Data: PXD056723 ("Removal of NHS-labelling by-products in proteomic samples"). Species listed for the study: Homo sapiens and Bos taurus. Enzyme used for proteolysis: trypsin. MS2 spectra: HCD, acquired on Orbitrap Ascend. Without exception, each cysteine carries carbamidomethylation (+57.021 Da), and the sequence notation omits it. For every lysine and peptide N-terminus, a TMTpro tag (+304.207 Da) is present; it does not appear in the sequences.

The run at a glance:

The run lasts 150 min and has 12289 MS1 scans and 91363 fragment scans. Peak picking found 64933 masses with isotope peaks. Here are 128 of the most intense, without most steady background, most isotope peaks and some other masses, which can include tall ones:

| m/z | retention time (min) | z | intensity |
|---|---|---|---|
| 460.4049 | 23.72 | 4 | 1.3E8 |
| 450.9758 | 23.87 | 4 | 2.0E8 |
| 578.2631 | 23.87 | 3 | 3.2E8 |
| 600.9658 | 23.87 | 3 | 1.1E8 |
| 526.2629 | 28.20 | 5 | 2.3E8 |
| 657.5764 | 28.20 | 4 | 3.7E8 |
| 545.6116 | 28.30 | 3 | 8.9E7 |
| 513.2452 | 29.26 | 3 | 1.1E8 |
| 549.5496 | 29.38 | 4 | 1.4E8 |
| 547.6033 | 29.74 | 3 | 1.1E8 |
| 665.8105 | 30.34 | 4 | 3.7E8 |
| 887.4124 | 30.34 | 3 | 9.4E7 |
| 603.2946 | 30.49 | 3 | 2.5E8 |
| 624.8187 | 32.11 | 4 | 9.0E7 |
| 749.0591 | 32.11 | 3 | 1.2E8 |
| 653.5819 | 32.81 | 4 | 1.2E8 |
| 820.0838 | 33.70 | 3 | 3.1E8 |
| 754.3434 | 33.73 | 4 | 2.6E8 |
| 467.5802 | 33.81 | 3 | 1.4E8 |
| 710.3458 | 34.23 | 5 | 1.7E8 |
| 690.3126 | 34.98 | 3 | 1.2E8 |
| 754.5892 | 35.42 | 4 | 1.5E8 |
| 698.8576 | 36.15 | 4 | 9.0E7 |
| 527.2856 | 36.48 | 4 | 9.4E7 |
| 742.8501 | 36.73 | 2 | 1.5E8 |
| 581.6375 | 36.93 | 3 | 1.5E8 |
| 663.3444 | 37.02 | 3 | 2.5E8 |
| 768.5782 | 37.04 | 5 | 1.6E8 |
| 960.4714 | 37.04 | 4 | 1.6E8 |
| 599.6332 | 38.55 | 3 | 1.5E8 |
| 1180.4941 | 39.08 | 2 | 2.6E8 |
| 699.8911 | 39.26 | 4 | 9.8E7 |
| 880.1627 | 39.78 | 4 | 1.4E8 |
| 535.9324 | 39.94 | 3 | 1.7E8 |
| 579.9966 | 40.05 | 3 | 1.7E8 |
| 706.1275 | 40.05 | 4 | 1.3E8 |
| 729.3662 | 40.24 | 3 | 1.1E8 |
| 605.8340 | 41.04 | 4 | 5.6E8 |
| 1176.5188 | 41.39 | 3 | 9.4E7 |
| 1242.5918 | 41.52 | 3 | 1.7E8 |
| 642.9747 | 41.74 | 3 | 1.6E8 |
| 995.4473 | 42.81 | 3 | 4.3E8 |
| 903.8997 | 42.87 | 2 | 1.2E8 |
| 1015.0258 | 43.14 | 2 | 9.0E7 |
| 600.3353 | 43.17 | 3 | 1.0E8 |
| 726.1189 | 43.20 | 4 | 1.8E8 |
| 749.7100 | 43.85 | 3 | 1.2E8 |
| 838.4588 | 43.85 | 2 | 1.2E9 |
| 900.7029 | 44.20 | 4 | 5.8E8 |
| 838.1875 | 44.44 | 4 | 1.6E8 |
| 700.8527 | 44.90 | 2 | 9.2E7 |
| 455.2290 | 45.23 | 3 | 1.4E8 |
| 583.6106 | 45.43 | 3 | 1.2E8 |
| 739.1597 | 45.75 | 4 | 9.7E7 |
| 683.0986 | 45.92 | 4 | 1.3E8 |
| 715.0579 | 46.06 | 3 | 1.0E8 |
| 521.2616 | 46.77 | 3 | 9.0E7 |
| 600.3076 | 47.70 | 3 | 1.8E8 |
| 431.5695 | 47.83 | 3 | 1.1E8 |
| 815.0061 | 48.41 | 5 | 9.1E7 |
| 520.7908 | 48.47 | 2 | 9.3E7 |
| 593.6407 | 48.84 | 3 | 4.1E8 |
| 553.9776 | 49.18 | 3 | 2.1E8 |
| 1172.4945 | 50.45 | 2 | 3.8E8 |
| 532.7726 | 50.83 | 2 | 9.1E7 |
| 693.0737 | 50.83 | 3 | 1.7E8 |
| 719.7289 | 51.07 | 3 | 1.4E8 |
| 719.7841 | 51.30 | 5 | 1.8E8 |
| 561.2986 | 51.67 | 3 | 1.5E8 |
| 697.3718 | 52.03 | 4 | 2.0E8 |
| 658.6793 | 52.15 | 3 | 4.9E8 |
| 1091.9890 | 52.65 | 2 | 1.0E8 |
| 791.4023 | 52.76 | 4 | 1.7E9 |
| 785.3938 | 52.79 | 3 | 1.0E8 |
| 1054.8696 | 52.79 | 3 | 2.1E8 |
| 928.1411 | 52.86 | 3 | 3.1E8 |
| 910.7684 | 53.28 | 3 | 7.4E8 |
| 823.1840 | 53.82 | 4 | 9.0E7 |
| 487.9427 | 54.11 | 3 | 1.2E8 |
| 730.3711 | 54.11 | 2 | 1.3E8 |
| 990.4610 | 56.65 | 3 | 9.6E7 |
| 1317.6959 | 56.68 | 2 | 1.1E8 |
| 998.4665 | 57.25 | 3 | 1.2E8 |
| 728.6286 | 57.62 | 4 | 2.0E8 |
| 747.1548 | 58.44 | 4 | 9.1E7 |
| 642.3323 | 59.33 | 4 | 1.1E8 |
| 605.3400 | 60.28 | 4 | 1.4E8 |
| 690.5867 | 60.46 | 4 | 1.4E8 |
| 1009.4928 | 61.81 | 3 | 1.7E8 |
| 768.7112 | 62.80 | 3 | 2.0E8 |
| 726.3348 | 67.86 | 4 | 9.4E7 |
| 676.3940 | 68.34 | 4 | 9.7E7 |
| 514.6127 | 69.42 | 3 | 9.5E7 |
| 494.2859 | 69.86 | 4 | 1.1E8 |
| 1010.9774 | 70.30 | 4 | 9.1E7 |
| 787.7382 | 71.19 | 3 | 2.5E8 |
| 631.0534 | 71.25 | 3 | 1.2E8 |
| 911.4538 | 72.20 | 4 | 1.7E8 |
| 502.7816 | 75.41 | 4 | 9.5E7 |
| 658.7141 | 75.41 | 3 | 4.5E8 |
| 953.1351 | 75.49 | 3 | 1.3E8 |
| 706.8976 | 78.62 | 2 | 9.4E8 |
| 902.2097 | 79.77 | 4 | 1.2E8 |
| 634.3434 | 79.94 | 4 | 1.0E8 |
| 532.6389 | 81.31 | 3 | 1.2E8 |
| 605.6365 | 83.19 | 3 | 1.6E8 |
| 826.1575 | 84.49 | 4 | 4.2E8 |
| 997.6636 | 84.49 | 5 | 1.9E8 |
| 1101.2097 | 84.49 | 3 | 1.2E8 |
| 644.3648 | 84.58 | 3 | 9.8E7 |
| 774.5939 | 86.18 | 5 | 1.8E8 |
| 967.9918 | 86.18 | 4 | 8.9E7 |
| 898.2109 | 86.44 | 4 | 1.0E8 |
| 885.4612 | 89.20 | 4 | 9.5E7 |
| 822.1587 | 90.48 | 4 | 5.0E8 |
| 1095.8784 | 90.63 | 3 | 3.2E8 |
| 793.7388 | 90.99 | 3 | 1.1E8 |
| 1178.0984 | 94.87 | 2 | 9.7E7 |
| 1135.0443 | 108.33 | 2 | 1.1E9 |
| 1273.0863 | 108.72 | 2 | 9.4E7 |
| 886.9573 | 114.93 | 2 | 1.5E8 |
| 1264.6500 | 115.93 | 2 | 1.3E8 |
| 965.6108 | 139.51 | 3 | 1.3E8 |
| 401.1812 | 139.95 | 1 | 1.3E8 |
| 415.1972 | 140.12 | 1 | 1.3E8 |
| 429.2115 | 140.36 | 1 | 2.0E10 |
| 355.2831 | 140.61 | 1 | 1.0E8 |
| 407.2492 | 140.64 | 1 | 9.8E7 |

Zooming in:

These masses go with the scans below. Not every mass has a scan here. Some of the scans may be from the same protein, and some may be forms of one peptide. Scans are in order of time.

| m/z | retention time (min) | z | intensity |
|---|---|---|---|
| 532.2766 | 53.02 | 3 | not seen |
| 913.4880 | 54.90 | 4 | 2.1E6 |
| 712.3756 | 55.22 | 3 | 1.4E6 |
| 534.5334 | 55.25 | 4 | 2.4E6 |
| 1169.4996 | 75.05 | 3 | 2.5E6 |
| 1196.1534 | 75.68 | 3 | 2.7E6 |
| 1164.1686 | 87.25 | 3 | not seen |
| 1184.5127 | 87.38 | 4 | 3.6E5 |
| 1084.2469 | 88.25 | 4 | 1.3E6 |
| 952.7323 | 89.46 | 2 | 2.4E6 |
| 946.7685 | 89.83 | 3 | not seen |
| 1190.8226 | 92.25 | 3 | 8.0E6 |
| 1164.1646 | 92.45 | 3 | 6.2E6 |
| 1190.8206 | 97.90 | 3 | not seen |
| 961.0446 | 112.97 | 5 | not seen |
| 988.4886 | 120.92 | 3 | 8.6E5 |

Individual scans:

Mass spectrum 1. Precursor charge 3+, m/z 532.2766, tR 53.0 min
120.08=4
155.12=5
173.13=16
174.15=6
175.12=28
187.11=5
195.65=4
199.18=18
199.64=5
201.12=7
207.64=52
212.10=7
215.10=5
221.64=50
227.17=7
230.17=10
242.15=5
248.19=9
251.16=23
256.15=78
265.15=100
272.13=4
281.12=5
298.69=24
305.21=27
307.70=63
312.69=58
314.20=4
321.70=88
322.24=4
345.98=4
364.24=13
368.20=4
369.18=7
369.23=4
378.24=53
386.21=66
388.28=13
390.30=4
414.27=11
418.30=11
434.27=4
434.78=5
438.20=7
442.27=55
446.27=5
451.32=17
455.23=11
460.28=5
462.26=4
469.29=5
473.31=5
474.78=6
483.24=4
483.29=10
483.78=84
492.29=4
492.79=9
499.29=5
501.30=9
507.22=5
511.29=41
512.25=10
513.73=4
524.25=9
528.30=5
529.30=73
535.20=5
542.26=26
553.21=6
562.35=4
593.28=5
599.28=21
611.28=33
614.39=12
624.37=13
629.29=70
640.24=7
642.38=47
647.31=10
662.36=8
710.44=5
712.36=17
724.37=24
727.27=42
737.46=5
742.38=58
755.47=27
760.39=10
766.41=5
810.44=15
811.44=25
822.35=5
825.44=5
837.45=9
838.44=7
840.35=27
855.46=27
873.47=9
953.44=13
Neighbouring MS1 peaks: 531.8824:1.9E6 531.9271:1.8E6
Annotation: 265.15 [b_2^2], 321.70 [b_3^2], 256.15 [b_2-18^2], 529.30 [b_2], 629.29 [y_6-98], 386.21 [y_3], 312.69 [b_3-18^2], 742.38 [y_7-98], 442.27 [b_1], 378.24 [b_4^2], 221.64 [b_1^2], 642.38 [b_3], 727.27 [y_6], 511.29 [b_2-18], 175.12 [y_1], 755.47 [b_4], 305.21 [intact tag], 855.46 [y_8-98], 840.35 [y_7], 542.26 [y_5-98], 199.18 [internal LL-28], 173.13 [internal SL-28], 624.37 [b_3-18], 953.44 [y_8], 614.39 [a_3], 414.27 [a_1], 455.23 [y_4-98], 501.30 [a_2], 201.12 [internal SL], 369.18 [y_3-17], 227.17 [internal LL], 640.24 [y_5], 212.10 [internal PN], 553.21 [y_4], 822.35 [y_7-18], 469.29 [b_6-18^2], 737.46 [b_4-18], 434.78 [b_5^2], 535.20 [y_4-18], 314.20 [internal SLL], 369.23 [b_4-18^2], 272.13 [y_2-17], 368.20 [y_3-18]
Top hit: HSLLLSSS(+79.97)PNR (99%)

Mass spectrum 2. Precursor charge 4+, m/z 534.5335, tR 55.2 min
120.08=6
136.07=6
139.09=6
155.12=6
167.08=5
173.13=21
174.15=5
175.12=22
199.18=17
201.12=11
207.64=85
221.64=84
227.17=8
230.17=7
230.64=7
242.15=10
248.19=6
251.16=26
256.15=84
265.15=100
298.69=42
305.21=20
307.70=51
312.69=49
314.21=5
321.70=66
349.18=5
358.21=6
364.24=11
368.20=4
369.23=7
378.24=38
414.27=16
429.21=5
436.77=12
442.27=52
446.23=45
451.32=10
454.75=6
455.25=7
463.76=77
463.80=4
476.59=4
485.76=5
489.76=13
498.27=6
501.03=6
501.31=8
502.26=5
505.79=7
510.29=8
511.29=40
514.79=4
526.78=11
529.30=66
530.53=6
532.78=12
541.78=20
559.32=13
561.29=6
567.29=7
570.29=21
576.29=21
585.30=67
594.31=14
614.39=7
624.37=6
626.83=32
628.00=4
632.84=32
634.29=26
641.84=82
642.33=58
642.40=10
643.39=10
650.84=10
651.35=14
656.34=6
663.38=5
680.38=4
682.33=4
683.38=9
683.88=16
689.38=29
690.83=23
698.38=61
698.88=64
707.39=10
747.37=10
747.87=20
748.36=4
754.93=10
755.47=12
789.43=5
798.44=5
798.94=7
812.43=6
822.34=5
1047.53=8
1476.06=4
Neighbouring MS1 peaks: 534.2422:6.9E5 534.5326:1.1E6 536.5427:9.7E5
Compared with scan 1, the neutral mass is about 540.30 Da heavier. Recurring here: scan 1's b_1, b_1^2, b_2, b_2^2, b_3^2, b_4, b_4^2 and y_1.
Annotation: 265.15 [b_2^2], 221.64 [b_1^2], 256.15 [b_2-18^2], 641.84 [y_12-98^2], 463.76 [y_8^2], 585.30 [y_11-98^2], 529.30 [b_2], 321.70 [b_3^2], 698.38 [y_6-17], 442.27 [b_1], 312.69 [b_3-18^2], 446.23 [y_4], 511.29 [b_2-18], 378.24 [b_4^2], 634.29 [y_11^2], 690.83 [y_12^2], 175.12 [y_1], 173.13 [internal SL-28], 541.78 [y_10-98^2], 305.21 [intact tag], 199.18 [internal LL-28], 414.27 [a_1], 559.32 [y_5], 755.47 [b_4], 201.12 [internal SL], 747.37 [y_13^2], 754.93 [y_14-98^2], 501.31 [a_2], 227.17 [internal LL], 455.25 [y_8-17^2], 798.94 [y_15-98^2 13C], 369.23 [b_4-18^2], 614.39 [a_3], 624.37 [b_3-18], 812.43 [y_7-17], 358.21 [y_6^2], 454.75 [y_8-18^2], 498.27 [y_9-98^2], 349.18 [y_3], 314.21 [internal SLL], 798.44 [y_15-98^2], 429.21 [y_4-17], 368.20 [internal PNR]
Top hit: HSLLLSSS(+79.97)PNRIPSSR (95%)

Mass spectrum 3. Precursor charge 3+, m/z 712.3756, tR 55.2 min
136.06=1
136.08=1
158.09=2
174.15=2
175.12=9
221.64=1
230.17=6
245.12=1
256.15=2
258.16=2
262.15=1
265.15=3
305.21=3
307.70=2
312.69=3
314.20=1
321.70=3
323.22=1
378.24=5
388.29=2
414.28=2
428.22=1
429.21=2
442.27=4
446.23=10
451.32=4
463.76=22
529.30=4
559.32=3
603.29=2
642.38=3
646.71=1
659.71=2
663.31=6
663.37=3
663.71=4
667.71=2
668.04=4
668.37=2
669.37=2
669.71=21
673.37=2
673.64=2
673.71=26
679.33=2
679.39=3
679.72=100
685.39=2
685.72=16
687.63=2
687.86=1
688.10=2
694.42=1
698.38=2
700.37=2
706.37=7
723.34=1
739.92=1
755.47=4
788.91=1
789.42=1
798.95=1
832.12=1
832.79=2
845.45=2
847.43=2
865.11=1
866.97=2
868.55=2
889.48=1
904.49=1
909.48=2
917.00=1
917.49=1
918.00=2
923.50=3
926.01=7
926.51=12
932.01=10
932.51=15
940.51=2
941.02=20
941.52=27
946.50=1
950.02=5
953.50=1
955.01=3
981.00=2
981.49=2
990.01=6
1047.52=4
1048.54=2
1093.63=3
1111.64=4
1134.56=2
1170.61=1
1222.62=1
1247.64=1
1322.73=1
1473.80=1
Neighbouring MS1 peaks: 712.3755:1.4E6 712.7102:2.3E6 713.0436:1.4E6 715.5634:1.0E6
The same neutral mass as scan 2, in a different charge state and at about the same time. The peaks in common include that scan's b_2^2, b_3^2, b_4, b_4^2, y_1, y_4, y_5 and y_8^2.
Annotation: 679.72 [prec-98^3], 463.76 [y_8^2], 932.51 [b_15-98^2 13C], 926.51 [y_8], 932.01 [b_15-98^2], 446.23 [y_4], 175.12 [y_1], 706.37 [prec-18^3], 378.24 [b_4^2], 529.30 [b_2], 442.27 [b_1], 755.47 [b_4], 1111.64 [b_8-98], 265.15 [b_2^2], 559.32 [y_5], 312.69 [b_3-18^2], 321.70 [b_3^2], 642.38 [b_3], 305.21 [intact tag], 429.21 [y_4-17], 868.55 [b_5], 158.09 [y_1-17], 845.45 [b_12^2], 981.00 [b_15^2], 414.28 [a_1], 698.38 [y_6-17], 256.15 [b_2-18^2], 847.43 [y_15^2], 909.48 [y_8-17], 788.91 [b_11^2], 428.22 [y_4-18], 245.12 [y_2-17], 314.20 [internal SLL], 739.92 [b_11-98^2], 262.15 [y_2], 1322.73 [b_10-98], 221.64 [b_1^2]
Top hit: HSLLLSSS(+79.97)PNRIPSSR (75%) / HSLLLS(+79.97)SSPNRIPSSR (15%) / HSLLLSS(+79.97)SPNRIPSSR (10%)

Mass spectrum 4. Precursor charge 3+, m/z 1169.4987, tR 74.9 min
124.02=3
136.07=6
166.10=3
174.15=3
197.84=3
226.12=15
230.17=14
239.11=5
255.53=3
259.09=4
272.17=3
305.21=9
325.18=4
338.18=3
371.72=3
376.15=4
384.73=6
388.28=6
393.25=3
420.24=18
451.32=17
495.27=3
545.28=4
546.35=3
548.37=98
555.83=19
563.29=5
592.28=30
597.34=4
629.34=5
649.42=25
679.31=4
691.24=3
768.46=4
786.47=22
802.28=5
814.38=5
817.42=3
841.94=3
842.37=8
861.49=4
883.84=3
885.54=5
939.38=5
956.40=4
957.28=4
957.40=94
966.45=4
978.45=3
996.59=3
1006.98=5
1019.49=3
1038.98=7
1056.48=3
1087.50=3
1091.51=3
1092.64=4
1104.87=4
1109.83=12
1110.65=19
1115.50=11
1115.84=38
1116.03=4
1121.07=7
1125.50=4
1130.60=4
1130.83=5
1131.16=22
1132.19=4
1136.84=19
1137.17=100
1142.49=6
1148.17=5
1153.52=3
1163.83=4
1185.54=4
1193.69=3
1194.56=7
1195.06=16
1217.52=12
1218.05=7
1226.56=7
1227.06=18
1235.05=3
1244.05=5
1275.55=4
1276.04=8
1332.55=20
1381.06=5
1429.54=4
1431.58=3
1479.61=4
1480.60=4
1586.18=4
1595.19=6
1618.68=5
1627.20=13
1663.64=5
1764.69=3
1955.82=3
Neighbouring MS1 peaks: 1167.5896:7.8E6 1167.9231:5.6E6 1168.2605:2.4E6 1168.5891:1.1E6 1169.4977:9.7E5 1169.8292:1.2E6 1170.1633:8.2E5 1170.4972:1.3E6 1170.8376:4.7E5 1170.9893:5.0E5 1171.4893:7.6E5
Annotation: 548.37 [y_2], 957.40 [b_6], 592.28 [b_3], 649.42 [y_3], 786.47 [y_4], 1332.55 [b_9], 1136.84 [prec-98^3], 1110.65 [y_7], 555.83 [y_7^2], 1227.06 [y_18-98^2 13C], 420.24 [b_1], 451.32 [y_1], 226.12 [internal PQ], 1217.52 [b_8], 305.21 [intact tag], 842.37 [b_5], 1276.04 [y_18^2 13C], 1038.98 [y_15-98^2], 1226.56 [y_18-98^2], 136.07 [Imm-Y], 384.73 [y_4-18^2], 939.38 [b_6-18], 885.54 [y_5], 1148.17 [prec-64^3], 1663.64 [b_12-98], 814.38 [a_5], 239.11 [internal HT], 629.34 [y_8^2], 563.29 [internal PQVHT], 1429.54 [b_21^2], 1275.55 [y_18^2], 679.31 [b_4], 259.09 [internal EE], 325.18 [internal PQV], 768.46 [y_4-18], 1163.83 [prec-17^3], 1479.61 [b_10], 1092.64 [y_7-18], 376.15 [internal YDP], 338.18 [internal VHT], 1193.69 [y_8-64]
Top hit: DGDSYDPYDFS(+79.97)DTEEEM(+15.99)PQVHTPK (85%) / DGDSYDPYDFSDT(+79.97)EEEM(+15.99)PQVHTPK (10%)

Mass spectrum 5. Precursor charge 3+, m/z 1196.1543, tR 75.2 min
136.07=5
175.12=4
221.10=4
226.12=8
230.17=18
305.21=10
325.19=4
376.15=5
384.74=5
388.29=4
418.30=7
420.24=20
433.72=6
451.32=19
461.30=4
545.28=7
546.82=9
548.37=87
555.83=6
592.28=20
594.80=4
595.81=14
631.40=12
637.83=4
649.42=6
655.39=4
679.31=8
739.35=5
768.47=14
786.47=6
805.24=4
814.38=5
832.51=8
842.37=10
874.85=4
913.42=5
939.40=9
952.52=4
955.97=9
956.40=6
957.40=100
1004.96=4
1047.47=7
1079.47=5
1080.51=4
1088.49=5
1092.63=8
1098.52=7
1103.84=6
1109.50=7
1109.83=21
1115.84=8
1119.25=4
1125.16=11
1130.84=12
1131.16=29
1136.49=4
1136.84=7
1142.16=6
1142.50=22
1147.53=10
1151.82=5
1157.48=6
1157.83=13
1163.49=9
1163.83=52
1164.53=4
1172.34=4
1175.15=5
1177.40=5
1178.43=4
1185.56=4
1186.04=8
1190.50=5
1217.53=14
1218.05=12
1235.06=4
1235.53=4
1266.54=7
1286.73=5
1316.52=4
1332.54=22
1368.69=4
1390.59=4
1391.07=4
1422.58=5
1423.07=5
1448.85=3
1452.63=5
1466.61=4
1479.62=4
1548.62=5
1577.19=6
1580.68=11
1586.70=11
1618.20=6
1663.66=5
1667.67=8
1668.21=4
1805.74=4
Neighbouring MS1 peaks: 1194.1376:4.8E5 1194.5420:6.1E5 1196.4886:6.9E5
Against scan 4, the neutral mass is about 79.97 Da heavier. Recurring here: scan 4's b_4, b_5, b_6, b_8, b_9, b_10, y_1 and y_2. Moved by the same mass, divided by the ion's charge: scan 4's y_7^2 to 595.81.
Annotation: 957.40 [b_6], 548.37 [y_2], 1332.54 [b_9], 592.28 [b_3], 420.24 [b_1], 451.32 [y_1], 1217.53 [b_8], 768.47 [y_4-98], 595.81 [y_7^2], 631.40 [y_3-98], 305.21 [intact tag], 842.37 [b_5], 1163.49 [prec-98^3], 546.82 [y_7-98^2], 939.40 [b_6-18], 226.12 [internal PQ], 1092.63 [y_7-98], 679.31 [b_4], 1266.54 [y_18-98^2], 433.72 [y_4^2], 384.74 [y_4-98^2], 1190.50 [prec-17^3], 1548.62 [b_11-98], 136.07 [Imm-Y], 814.38 [a_5], 913.42 [y_12^2], 376.15 [internal YDP], 1663.66 [b_12-98], 325.19 [internal PQV], 1479.62 [b_10], 1136.49 [y_16-98^2], 1368.69 [y_9-98], 805.24 [internal PYDFS(+79.97)D]
Top hit: DGDSYDPYDFS(+79.97)DTEEEM(+15.99)PQVHT(+79.97)PK (90%) / DGDSYDPYDFSDT(+79.97)EEEM(+15.99)PQVHT(+79.97)PK (5%)

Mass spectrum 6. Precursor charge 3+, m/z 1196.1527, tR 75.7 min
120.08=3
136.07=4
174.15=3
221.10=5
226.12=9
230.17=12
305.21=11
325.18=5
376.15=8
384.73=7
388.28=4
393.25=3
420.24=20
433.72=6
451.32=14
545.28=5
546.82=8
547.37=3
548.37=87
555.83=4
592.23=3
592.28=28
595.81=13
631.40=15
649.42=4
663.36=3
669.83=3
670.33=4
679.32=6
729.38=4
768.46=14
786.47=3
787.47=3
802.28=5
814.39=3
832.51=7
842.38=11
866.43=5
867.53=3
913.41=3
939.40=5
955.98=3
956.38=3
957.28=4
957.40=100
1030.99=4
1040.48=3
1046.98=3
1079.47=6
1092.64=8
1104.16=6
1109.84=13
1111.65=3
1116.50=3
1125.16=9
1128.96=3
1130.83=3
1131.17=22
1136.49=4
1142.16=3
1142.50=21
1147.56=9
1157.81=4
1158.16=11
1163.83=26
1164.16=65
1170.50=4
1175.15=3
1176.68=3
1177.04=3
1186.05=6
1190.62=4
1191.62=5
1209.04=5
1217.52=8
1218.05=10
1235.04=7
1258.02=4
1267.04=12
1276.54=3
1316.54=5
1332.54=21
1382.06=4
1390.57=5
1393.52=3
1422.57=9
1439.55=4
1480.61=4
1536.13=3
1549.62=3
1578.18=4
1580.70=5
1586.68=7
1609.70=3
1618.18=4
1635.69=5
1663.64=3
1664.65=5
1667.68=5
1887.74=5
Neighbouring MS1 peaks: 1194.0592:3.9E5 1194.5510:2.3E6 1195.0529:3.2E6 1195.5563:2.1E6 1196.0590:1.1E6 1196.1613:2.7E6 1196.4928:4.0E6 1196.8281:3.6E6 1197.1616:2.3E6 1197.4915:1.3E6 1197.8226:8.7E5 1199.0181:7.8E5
The same precursor as scan 5 and at about the same time. Shared peaks include that scan's b_6, b_8, b_9, y_1, y_2, y_4^2, y_7^2 and y_12^2.
Annotation: 957.40 [b_6], 548.37 [y_2], 592.28 [b_3], 1332.54 [b_9], 420.24 [b_1], 631.40 [y_3-98], 451.32 [y_1], 768.46 [y_4-98], 595.81 [y_7^2], 305.21 [intact tag], 842.38 [b_5], 226.12 [internal PQ], 1217.52 [b_8], 1092.64 [y_7-98], 376.15 [internal YDP], 546.82 [y_7-98^2], 384.73 [y_4-98^2], 433.72 [y_4^2], 679.32 [b_4], 1191.62 [y_7 13C], 866.43 [y_4], 325.18 [internal PQV], 939.40 [b_6-18], 136.07 [Imm-Y], 729.38 [y_3], 1190.62 [y_7], 1136.49 [y_16-98^2], 120.08 [Imm-F], 913.41 [y_12^2], 867.53 [y_5-98]
Top hit: DGDSYDPYDFS(+79.97)DTEEEM(+15.99)PQVHT(+79.97)PK (80%) / DGDSYDPYDFSDT(+79.97)EEEM(+15.99)PQVHT(+79.97)PK (15%)

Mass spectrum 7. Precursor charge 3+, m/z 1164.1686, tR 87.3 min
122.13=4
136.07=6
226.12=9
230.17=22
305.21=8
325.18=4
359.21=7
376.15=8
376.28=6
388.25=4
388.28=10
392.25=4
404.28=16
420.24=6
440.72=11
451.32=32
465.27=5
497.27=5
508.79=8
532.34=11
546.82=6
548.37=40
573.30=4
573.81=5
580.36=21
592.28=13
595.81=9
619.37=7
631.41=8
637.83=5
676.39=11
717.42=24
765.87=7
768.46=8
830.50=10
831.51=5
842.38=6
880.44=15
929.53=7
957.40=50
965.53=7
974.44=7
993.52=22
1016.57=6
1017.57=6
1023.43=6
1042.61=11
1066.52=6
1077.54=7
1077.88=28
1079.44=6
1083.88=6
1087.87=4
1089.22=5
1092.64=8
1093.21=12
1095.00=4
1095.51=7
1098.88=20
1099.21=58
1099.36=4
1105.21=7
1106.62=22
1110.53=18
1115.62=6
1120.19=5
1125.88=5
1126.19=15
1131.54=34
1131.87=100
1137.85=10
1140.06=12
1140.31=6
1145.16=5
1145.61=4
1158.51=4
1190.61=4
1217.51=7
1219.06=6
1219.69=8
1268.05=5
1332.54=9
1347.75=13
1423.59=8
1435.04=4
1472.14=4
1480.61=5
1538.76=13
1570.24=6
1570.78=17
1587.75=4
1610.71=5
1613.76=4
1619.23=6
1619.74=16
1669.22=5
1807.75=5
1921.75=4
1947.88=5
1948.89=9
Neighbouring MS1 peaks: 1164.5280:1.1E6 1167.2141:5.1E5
Relative to scan 4, the neutral mass is about 15.99 Da lighter. Recurring here: that scan's b_1, b_3, b_5, b_6, b_8, b_9, y_1 and y_2.
Annotation: 957.40 [b_6], 548.37 [y_2], 451.32 [y_1], 592.28 [b_3], 595.81 [y_7^2], 1332.54 [b_9], 376.15 [internal YDP], 305.21 [intact tag], 631.41 [y_3-98], 768.46 [y_4-98], 1092.64 [y_7-98], 1217.51 [b_8], 842.38 [b_5], 136.07 [Imm-Y], 546.82 [y_7-98^2], 420.24 [b_1], 325.18 [internal PQV], 1190.61 [y_7], 392.25 [a_1]
Top hit: DGDSYDPYDFSDTEEEMPQVHT(+79.97)PK (99%)

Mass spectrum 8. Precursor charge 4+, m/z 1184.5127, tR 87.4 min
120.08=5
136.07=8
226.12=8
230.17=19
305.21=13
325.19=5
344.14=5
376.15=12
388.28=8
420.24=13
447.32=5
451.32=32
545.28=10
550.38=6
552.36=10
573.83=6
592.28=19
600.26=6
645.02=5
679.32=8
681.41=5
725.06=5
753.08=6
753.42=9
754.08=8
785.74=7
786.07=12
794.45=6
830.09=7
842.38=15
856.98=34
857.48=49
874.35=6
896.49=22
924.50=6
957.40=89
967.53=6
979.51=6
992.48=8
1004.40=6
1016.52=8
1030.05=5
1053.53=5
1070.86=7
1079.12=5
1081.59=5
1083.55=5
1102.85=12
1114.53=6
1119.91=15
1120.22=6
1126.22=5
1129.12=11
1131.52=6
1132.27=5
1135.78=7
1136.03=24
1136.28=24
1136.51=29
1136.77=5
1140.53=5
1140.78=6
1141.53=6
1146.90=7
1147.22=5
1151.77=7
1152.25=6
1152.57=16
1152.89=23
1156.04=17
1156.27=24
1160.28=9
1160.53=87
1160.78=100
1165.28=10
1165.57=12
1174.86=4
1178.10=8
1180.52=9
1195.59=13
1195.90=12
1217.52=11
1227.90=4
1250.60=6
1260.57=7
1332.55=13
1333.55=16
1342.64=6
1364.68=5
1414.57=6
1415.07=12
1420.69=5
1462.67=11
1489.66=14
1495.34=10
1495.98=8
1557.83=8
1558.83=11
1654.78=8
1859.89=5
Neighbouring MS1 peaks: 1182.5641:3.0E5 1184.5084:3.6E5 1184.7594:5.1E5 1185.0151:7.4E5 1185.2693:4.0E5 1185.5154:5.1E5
Compared with scan 7, this peptide measures about 1244.54 Da heavier. Recurring here: scan 7's b_1, b_3, b_5, b_6, b_8, b_9 and y_1.
Annotation: 957.40 [b_6], 857.48 [y_10^2 13C], 856.98 [y_10^2], 451.32 [y_1], 896.49 [y_5], 592.28 [b_3], 1333.55 [b_9 13C], 842.38 [b_5], 1332.55 [b_9], 420.24 [b_1], 305.21 [intact tag], 786.07 [y_15^3 13C], 376.15 [internal YDP], 1217.52 [b_8], 1129.12 [y_15-98^2], 552.36 [y_2], 679.32 [b_4], 136.07 [Imm-Y], 1178.10 [y_15^2], 785.74 [y_15^3], 120.08 [Imm-F], 325.19 [internal PQV], 681.41 [y_3]
Top hit: DGDSYDPYDFS(+79.97)DTEEEMPQVHT(+79.97)PKTADSQETK (60%) / DGDSYDPYDFSDT(+79.97)EEEMPQVHT(+79.97)PKTADSQETK (25%)

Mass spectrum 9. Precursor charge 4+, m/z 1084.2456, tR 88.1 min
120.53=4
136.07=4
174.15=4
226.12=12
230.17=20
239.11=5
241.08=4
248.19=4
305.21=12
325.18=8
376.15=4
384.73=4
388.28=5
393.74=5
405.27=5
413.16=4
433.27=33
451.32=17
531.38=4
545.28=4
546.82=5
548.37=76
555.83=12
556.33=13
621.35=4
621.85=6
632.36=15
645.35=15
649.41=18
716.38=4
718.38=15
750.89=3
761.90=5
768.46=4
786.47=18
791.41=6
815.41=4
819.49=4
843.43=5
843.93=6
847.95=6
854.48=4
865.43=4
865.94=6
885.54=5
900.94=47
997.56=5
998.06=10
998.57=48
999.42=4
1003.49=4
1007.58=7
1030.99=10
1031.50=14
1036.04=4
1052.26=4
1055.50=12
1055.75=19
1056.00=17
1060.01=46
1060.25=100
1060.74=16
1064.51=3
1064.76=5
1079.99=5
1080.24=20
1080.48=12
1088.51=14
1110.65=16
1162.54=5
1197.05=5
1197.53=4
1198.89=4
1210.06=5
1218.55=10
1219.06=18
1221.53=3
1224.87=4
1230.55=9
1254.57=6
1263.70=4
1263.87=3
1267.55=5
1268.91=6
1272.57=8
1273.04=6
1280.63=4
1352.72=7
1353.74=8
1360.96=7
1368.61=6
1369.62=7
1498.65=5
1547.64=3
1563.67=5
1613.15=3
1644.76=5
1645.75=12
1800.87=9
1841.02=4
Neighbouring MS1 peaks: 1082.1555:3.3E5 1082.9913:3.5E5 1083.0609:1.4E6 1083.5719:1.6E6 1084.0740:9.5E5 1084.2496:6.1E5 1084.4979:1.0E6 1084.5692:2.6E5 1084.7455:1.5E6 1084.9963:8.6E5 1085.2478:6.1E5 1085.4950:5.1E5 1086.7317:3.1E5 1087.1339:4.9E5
Compared with scan 7, the neutral mass is about 843.47 Da heavier. Shared peaks include that scan's y_1 and y_2. Shifted by that mass: scan 7's b_1 to 1263.70 (b_6 here), b_6 to 1800.87 (b_11 here).
Annotation: 548.37 [y_2], 900.94 [b_11^2], 433.27 [b_1], 786.47 [y_4], 1219.06 [y_18-98^2 13C], 649.41 [y_3], 451.32 [y_1], 1110.65 [y_7], 632.36 [b_6^2], 718.38 [b_8^2], 645.35 [b_3], 1031.50 [b_13^2 13C], 1088.51 [b_14^2], 556.33 [y_7^2 13C], 555.83 [y_7^2], 305.21 [intact tag], 226.12 [internal PQ], 1218.55 [y_18-98^2], 1030.99 [b_13^2], 1800.87 [b_11], 1230.55 [y_26^3], 1353.74 [y_9-18 13C], 325.18 [internal PQV], 1352.72 [y_9-18], 865.94 [y_12^2 13C], 621.85 [y_8^2 13C], 843.93 [b_10^2 13C], 405.27 [a_1], 1267.55 [y_18^2], 761.90 [b_9^2], 843.43 [b_10^2], 1563.67 [b_22-98^2], 239.11 [internal HT], 393.74 [y_4^2], 546.82 [y_7-18^2], 885.54 [y_5], 716.38 [b_4], 768.46 [y_4-18], 621.35 [y_8^2], 384.73 [y_4-18^2], 136.07 [Imm-Y], 865.43 [y_12^2], 376.15 [internal YDP], 1263.70 [b_6]
Top hit: QPDAKDGDSYDPYDFS(+79.97)DTEEEMPQVHTPK (90%) / QPDAKDGDSYDPYDFSDT(+79.97)EEEMPQVHTPK (5%)

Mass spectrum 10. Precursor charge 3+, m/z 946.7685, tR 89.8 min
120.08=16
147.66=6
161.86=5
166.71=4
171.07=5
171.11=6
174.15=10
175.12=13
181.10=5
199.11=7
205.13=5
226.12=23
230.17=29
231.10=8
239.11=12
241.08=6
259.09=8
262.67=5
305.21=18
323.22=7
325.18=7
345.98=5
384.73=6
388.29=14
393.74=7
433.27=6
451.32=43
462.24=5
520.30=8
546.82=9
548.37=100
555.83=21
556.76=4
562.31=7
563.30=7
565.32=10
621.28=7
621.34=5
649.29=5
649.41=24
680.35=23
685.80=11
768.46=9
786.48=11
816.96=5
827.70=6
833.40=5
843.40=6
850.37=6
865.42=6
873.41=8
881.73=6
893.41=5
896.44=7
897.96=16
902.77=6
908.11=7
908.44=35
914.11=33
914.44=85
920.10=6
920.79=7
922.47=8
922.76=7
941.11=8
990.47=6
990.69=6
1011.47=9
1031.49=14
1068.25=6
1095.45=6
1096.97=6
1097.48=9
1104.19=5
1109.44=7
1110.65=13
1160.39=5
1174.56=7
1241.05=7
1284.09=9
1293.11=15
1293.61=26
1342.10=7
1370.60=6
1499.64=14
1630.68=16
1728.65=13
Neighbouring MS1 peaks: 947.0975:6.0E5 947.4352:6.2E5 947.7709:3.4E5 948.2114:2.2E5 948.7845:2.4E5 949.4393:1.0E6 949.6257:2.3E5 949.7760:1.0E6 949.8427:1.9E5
Compared with scan 7, the neutral mass is about 652.20 Da lighter. Shared peaks include scan 7's y_1 and y_2. Moved by the same mass: that scan's b_8 to 565.32 (b_2 here), b_9 to 680.35 (b_3 here).
Annotation: 548.37 [y_2], 914.44 [y_13-17^2], 451.32 [y_1], 914.11 [prec-98^3], 649.41 [y_3], 226.12 [internal PQ], 680.35 [b_3], 555.83 [y_7^2], 305.21 [intact tag], 120.08 [Imm-F], 1630.68 [b_11-98], 1499.64 [b_10-98], 1728.65 [b_11], 1110.65 [y_7], 239.11 [internal HT], 786.48 [y_4], 565.32 [b_2], 1011.47 [b_6-98], 546.82 [y_7-18^2], 768.46 [y_4-18], 941.11 [prec-17^3], 259.09 [internal EE], 231.10 [internal TE], 325.18 [internal PQV], 896.44 [b_5-98], 1109.44 [b_6], 393.74 [y_4^2], 199.11 [internal TP], 865.42 [y_12^2], 384.73 [y_4-18^2], 1095.45 [b_15^2], 1370.60 [b_9-98], 171.11 [internal TP-28], 1096.97 [b_16-98^2], 241.08 [internal EE-18], 621.34 [y_8^2], 462.24 [internal PQVH], 181.10 [internal TP-18]
Top hit: PYDFS(+79.97)DTEEEMPQVHTPK (95%)

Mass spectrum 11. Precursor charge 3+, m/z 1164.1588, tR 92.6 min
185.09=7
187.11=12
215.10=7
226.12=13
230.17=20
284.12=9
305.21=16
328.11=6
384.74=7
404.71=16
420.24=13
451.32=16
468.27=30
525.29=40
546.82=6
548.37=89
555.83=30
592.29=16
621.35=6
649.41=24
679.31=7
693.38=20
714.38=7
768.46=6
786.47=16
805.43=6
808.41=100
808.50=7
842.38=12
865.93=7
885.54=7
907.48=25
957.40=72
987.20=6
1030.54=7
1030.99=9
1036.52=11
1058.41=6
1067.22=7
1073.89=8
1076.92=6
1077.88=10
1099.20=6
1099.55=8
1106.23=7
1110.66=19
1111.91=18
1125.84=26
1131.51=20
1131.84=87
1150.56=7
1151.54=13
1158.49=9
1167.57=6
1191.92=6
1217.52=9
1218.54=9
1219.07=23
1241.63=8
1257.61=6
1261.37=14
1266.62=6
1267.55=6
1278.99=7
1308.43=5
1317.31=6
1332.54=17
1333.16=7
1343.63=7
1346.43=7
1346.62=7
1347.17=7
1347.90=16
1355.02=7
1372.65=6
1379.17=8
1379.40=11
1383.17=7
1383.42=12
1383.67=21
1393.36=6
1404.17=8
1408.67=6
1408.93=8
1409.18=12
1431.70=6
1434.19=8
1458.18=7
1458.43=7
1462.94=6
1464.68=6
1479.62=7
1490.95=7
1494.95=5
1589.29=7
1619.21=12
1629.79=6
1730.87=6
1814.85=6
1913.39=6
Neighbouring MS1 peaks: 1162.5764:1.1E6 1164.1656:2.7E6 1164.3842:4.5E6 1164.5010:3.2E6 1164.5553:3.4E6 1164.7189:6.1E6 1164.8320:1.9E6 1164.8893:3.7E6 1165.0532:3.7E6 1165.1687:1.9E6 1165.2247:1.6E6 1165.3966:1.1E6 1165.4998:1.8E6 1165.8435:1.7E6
Same precursor as scan 7, but 5 min later. A modification may sit on another residue here, which would move the fragments between the two sites. The peaks in common include that scan's b_1, b_3, b_5, b_6, b_8, b_9, y_1 and y_2.
Annotation: 548.37 [y_2], 957.40 [b_6], 555.83 [y_7^2], 649.41 [y_3], 1131.51 [prec-98^3], 1110.66 [y_7], 1332.54 [b_9], 451.32 [y_1], 786.47 [y_4], 305.21 [intact tag], 592.29 [b_3], 420.24 [b_1], 842.38 [b_5], 1217.52 [b_8], 1158.49 [prec-17^3], 1030.99 [y_15-98^2], 679.31 [b_4], 384.74 [y_4-18^2], 885.54 [y_5], 1479.62 [b_10], 1267.55 [y_18^2], 546.82 [y_7-18^2], 621.35 [y_8^2], 768.46 [y_4-18]
Top hit: DGDSYDPYDFS(+79.97)DTEEEMPQVHTPK (65%) / DGDSYDPYDFSDT(+79.97)EEEMPQVHTPK (30%)

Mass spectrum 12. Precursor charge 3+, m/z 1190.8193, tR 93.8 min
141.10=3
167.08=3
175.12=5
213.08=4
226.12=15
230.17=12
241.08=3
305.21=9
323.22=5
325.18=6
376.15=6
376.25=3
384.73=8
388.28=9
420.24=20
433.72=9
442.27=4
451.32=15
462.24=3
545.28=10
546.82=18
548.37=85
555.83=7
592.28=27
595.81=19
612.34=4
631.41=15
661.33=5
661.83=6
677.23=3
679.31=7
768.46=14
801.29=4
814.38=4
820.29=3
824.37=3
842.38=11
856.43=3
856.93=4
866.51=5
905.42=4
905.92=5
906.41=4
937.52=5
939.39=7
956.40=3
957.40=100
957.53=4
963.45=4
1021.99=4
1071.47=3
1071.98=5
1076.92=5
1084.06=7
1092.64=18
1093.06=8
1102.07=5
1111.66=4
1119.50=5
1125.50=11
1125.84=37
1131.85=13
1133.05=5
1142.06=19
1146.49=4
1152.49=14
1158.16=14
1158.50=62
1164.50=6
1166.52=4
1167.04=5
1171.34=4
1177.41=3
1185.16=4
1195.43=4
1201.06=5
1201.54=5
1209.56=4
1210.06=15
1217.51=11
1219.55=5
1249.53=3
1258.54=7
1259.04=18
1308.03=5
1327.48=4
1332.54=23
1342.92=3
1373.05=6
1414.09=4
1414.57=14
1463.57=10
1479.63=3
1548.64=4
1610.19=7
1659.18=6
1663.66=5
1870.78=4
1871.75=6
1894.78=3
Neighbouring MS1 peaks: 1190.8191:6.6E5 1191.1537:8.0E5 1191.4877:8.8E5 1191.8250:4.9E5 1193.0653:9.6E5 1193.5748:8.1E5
Against scan 7, this peptide measures about 79.95 Da heavier. Recurring here: that scan's b_3, b_5, b_6, b_8, b_9, y_1, y_2 and y_7^2.
Annotation: 957.40 [b_6], 548.37 [y_2], 592.28 [b_3], 1332.54 [b_9], 420.24 [b_1], 595.81 [y_7^2], 546.82 [y_7-98^2], 1092.64 [y_7-98], 1259.04 [y_18-98^2 13C], 631.41 [y_3-98], 226.12 [internal PQ], 451.32 [y_1], 768.46 [y_4-98], 1158.16 [prec-98^3], 1217.51 [b_8], 842.38 [b_5], 305.21 [intact tag], 433.72 [y_4^2], 384.73 [y_4-98^2], 1258.54 [y_18-98^2], 939.39 [b_6-18], 679.31 [b_4], 376.15 [internal YDP], 325.18 [internal PQV], 661.83 [y_8^2 13C], 661.33 [y_8^2], 905.92 [y_12^2 13C], 1663.66 [b_12-98], 612.34 [y_8-98^2], 905.42 [y_12^2], 814.38 [a_5], 856.93 [y_12-98^2 13C], 213.08 [internal DP], 1548.64 [b_11-98], 824.37 [b_5-18], 462.24 [internal PQVH], 856.43 [y_12-98^2]
Top hit: DGDSYDPYDFS(+79.97)DTEEEMPQVHT(+79.97)PK (98%)

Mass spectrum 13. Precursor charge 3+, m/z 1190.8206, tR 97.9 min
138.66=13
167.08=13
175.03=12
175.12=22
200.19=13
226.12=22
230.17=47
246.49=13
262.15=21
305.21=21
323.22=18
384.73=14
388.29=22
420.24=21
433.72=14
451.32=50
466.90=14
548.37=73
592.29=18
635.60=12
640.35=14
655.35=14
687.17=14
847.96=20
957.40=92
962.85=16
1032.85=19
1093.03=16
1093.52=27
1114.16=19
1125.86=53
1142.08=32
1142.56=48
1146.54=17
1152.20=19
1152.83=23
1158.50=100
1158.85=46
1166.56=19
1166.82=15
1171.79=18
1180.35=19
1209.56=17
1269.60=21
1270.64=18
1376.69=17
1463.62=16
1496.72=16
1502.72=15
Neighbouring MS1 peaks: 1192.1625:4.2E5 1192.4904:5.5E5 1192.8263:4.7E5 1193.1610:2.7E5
Annotation: 957.40 [b_6], 548.37 [y_2], 451.32 [y_1], 420.24 [b_1], 305.21 [intact tag], 592.29 [b_3], 433.72 [y_4^2], 384.73 [y_4-98^2]
Top hit: DGDSYDPY(+79.97)DFSDTEEEMPQVHT(+79.97)PK (45%) / DGDSYDPYDFS(+79.97)DTEEEMPQVHT(+79.97)PK (30%) / DGDSYDPYDFSDT(+79.97)EEEMPQVHT(+79.97)PK (10%)

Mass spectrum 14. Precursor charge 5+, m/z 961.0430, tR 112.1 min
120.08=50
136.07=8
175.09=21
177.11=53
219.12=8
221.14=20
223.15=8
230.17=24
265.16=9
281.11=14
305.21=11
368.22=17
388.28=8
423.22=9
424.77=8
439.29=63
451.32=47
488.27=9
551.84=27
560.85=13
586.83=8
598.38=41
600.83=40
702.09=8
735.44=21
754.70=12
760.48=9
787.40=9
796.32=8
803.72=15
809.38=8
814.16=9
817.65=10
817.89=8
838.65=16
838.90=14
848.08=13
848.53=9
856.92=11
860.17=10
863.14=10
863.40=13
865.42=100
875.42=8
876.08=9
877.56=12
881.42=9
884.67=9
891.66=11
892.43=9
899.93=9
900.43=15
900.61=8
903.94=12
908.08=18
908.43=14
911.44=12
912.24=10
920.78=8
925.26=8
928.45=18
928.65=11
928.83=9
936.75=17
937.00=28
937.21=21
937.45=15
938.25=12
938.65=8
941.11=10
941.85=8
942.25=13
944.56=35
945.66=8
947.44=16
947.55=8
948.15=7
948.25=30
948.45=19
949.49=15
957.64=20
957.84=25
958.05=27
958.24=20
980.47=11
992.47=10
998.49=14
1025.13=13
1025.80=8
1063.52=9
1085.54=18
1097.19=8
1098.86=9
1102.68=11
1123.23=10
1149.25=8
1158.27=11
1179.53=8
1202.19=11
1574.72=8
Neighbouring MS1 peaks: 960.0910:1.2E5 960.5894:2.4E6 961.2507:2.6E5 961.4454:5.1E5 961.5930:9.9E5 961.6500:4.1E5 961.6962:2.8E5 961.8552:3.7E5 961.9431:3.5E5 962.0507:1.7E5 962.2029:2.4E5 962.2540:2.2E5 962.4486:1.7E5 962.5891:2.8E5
Annotation: none made
Top hit: unassigned

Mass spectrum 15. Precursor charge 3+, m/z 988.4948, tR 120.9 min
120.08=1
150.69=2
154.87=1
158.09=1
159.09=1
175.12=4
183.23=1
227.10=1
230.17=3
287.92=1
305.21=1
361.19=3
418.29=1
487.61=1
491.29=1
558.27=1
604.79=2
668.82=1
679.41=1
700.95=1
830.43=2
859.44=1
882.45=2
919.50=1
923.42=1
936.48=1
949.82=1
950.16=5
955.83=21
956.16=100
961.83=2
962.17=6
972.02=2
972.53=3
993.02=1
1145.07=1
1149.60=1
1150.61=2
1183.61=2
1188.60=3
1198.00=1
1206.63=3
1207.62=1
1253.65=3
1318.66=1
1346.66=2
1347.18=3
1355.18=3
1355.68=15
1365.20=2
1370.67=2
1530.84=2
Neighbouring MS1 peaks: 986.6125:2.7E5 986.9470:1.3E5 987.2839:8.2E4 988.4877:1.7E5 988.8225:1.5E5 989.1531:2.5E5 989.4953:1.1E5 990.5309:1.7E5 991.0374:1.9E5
Annotation: 955.83 [prec-98^3], 175.12 [y_1], 361.19 [y_2], 972.53 [y_19-98^2 13C], 1206.63 [y_13-98], 830.43 [b_11^2], 882.45 [y_9-98], 972.02 [y_19-98^2], 604.79 [b_7^2], 923.42 [b_5], 305.21 [intact tag], 668.82 [b_8^2], 158.09 [y_1-17], 159.09 [Imm-W], 1149.60 [y_12-98], 558.27 [y_5-98], 491.29 [b_1]
Top hit: WSSEEERQPLLGPGLGPGLGAS(+79.97)WR (90%)

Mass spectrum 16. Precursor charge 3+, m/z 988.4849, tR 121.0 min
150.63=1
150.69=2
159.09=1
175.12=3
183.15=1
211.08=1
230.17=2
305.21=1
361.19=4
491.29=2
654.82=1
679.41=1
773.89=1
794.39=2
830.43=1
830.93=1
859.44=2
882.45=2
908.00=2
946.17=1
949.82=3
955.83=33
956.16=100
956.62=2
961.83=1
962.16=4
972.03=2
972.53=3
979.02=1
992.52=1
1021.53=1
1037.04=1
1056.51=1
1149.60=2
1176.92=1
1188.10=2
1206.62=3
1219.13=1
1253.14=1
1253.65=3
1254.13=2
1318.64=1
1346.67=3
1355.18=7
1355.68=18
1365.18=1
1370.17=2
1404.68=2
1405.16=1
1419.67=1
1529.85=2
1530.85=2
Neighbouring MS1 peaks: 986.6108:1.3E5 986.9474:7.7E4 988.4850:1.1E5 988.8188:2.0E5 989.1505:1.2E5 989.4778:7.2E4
Same precursor as scan 15 and at about the same time. Shared peaks include scan 15's b_1, b_11^2, y_1 and y_2.
Annotation: 956.16 [prec-98^3 13C], 955.83 [prec-98^3], 361.19 [y_2], 972.53 [y_19-98^2 13C], 175.12 [y_1], 1253.65 [b_22-98^2 13C], 1206.62 [y_13-98], 882.45 [y_9-98], 1149.60 [y_12-98], 972.03 [y_19-98^2], 1530.85 [y_16-98 13C], 1529.85 [y_16-98], 1188.10 [y_23-98^2], 491.29 [b_1], 794.39 [b_4], 830.93 [b_11^2 13C], 305.21 [intact tag], 773.89 [b_10^2], 830.43 [b_11^2], 1253.14 [b_22-98^2], 992.52 [b_15^2], 159.09 [Imm-W]
Top hit: WSSEEERQPLLGPGLGPGLGAS(+79.97)WR (90%)

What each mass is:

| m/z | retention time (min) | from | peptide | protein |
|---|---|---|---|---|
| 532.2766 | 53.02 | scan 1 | HSLLLSSS(+79.97)PNR | PABIR2 (or a close relative) |
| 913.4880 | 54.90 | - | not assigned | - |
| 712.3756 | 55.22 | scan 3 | HSLLLSSS(+79.97)PNRIPSSR (site uncertain) | PABIR2 (or a close relative) |
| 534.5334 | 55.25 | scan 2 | HSLLLSSS(+79.97)PNRIPSSR | PABIR2 (or a close relative) |
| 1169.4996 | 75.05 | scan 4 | DGDSYDPYDFS(+79.97)DTEEEM(+15.99)PQVHTPK (site uncertain) | MCM3 |
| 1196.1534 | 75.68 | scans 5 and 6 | DGDSYDPYDFS(+79.97)DTEEEM(+15.99)PQVHT(+79.97)PK (site uncertain) | MCM3 |
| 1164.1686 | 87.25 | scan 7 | DGDSYDPYDFSDTEEEMPQVHT(+79.97)PK | MCM3 |
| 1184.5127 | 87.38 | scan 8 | DGDSYDPYDFS(+79.97)DTEEEMPQVHT(+79.97)PKTADSQETK (site uncertain) | MCM3 |
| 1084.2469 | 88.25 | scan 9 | QPDAKDGDSYDPYDFS(+79.97)DTEEEMPQVHTPK (site uncertain) | MCM3 |
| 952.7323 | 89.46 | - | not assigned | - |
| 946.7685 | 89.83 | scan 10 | PYDFS(+79.97)DTEEEMPQVHTPK | MCM3 |
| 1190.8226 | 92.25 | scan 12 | DGDSYDPYDFS(+79.97)DTEEEMPQVHT(+79.97)PK | MCM3 |
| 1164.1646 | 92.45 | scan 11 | DGDSYDPYDFS(+79.97)DTEEEMPQVHTPK (site uncertain) | MCM3 |
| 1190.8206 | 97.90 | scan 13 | DGDSYDPY(+79.97)DFSDTEEEMPQVHT(+79.97)PK (site uncertain) | MCM3 |
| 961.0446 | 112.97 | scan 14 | not assigned | - |
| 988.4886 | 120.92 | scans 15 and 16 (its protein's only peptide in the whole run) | WSSEEERQPLLGPGLGPGLGAS(+79.97)WR | SLC49A4 (rests on one peptide) |

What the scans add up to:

- Scans 1, 2 and 3: 2 peptides of Isoform 3 of PABIR family member 2 (PABIR2, Q7Z309-3). These scans cover residues 57-72 of its 266 residues. Each could also come from a close relative.
- Scans 4, 5, 6, 7, 8, 9, 10, 11, 12 and 13: 4 peptides of DNA replication licensing factor MCM3 (MCM3, P25205). These scans cover residues 696-732 of its 808 residues.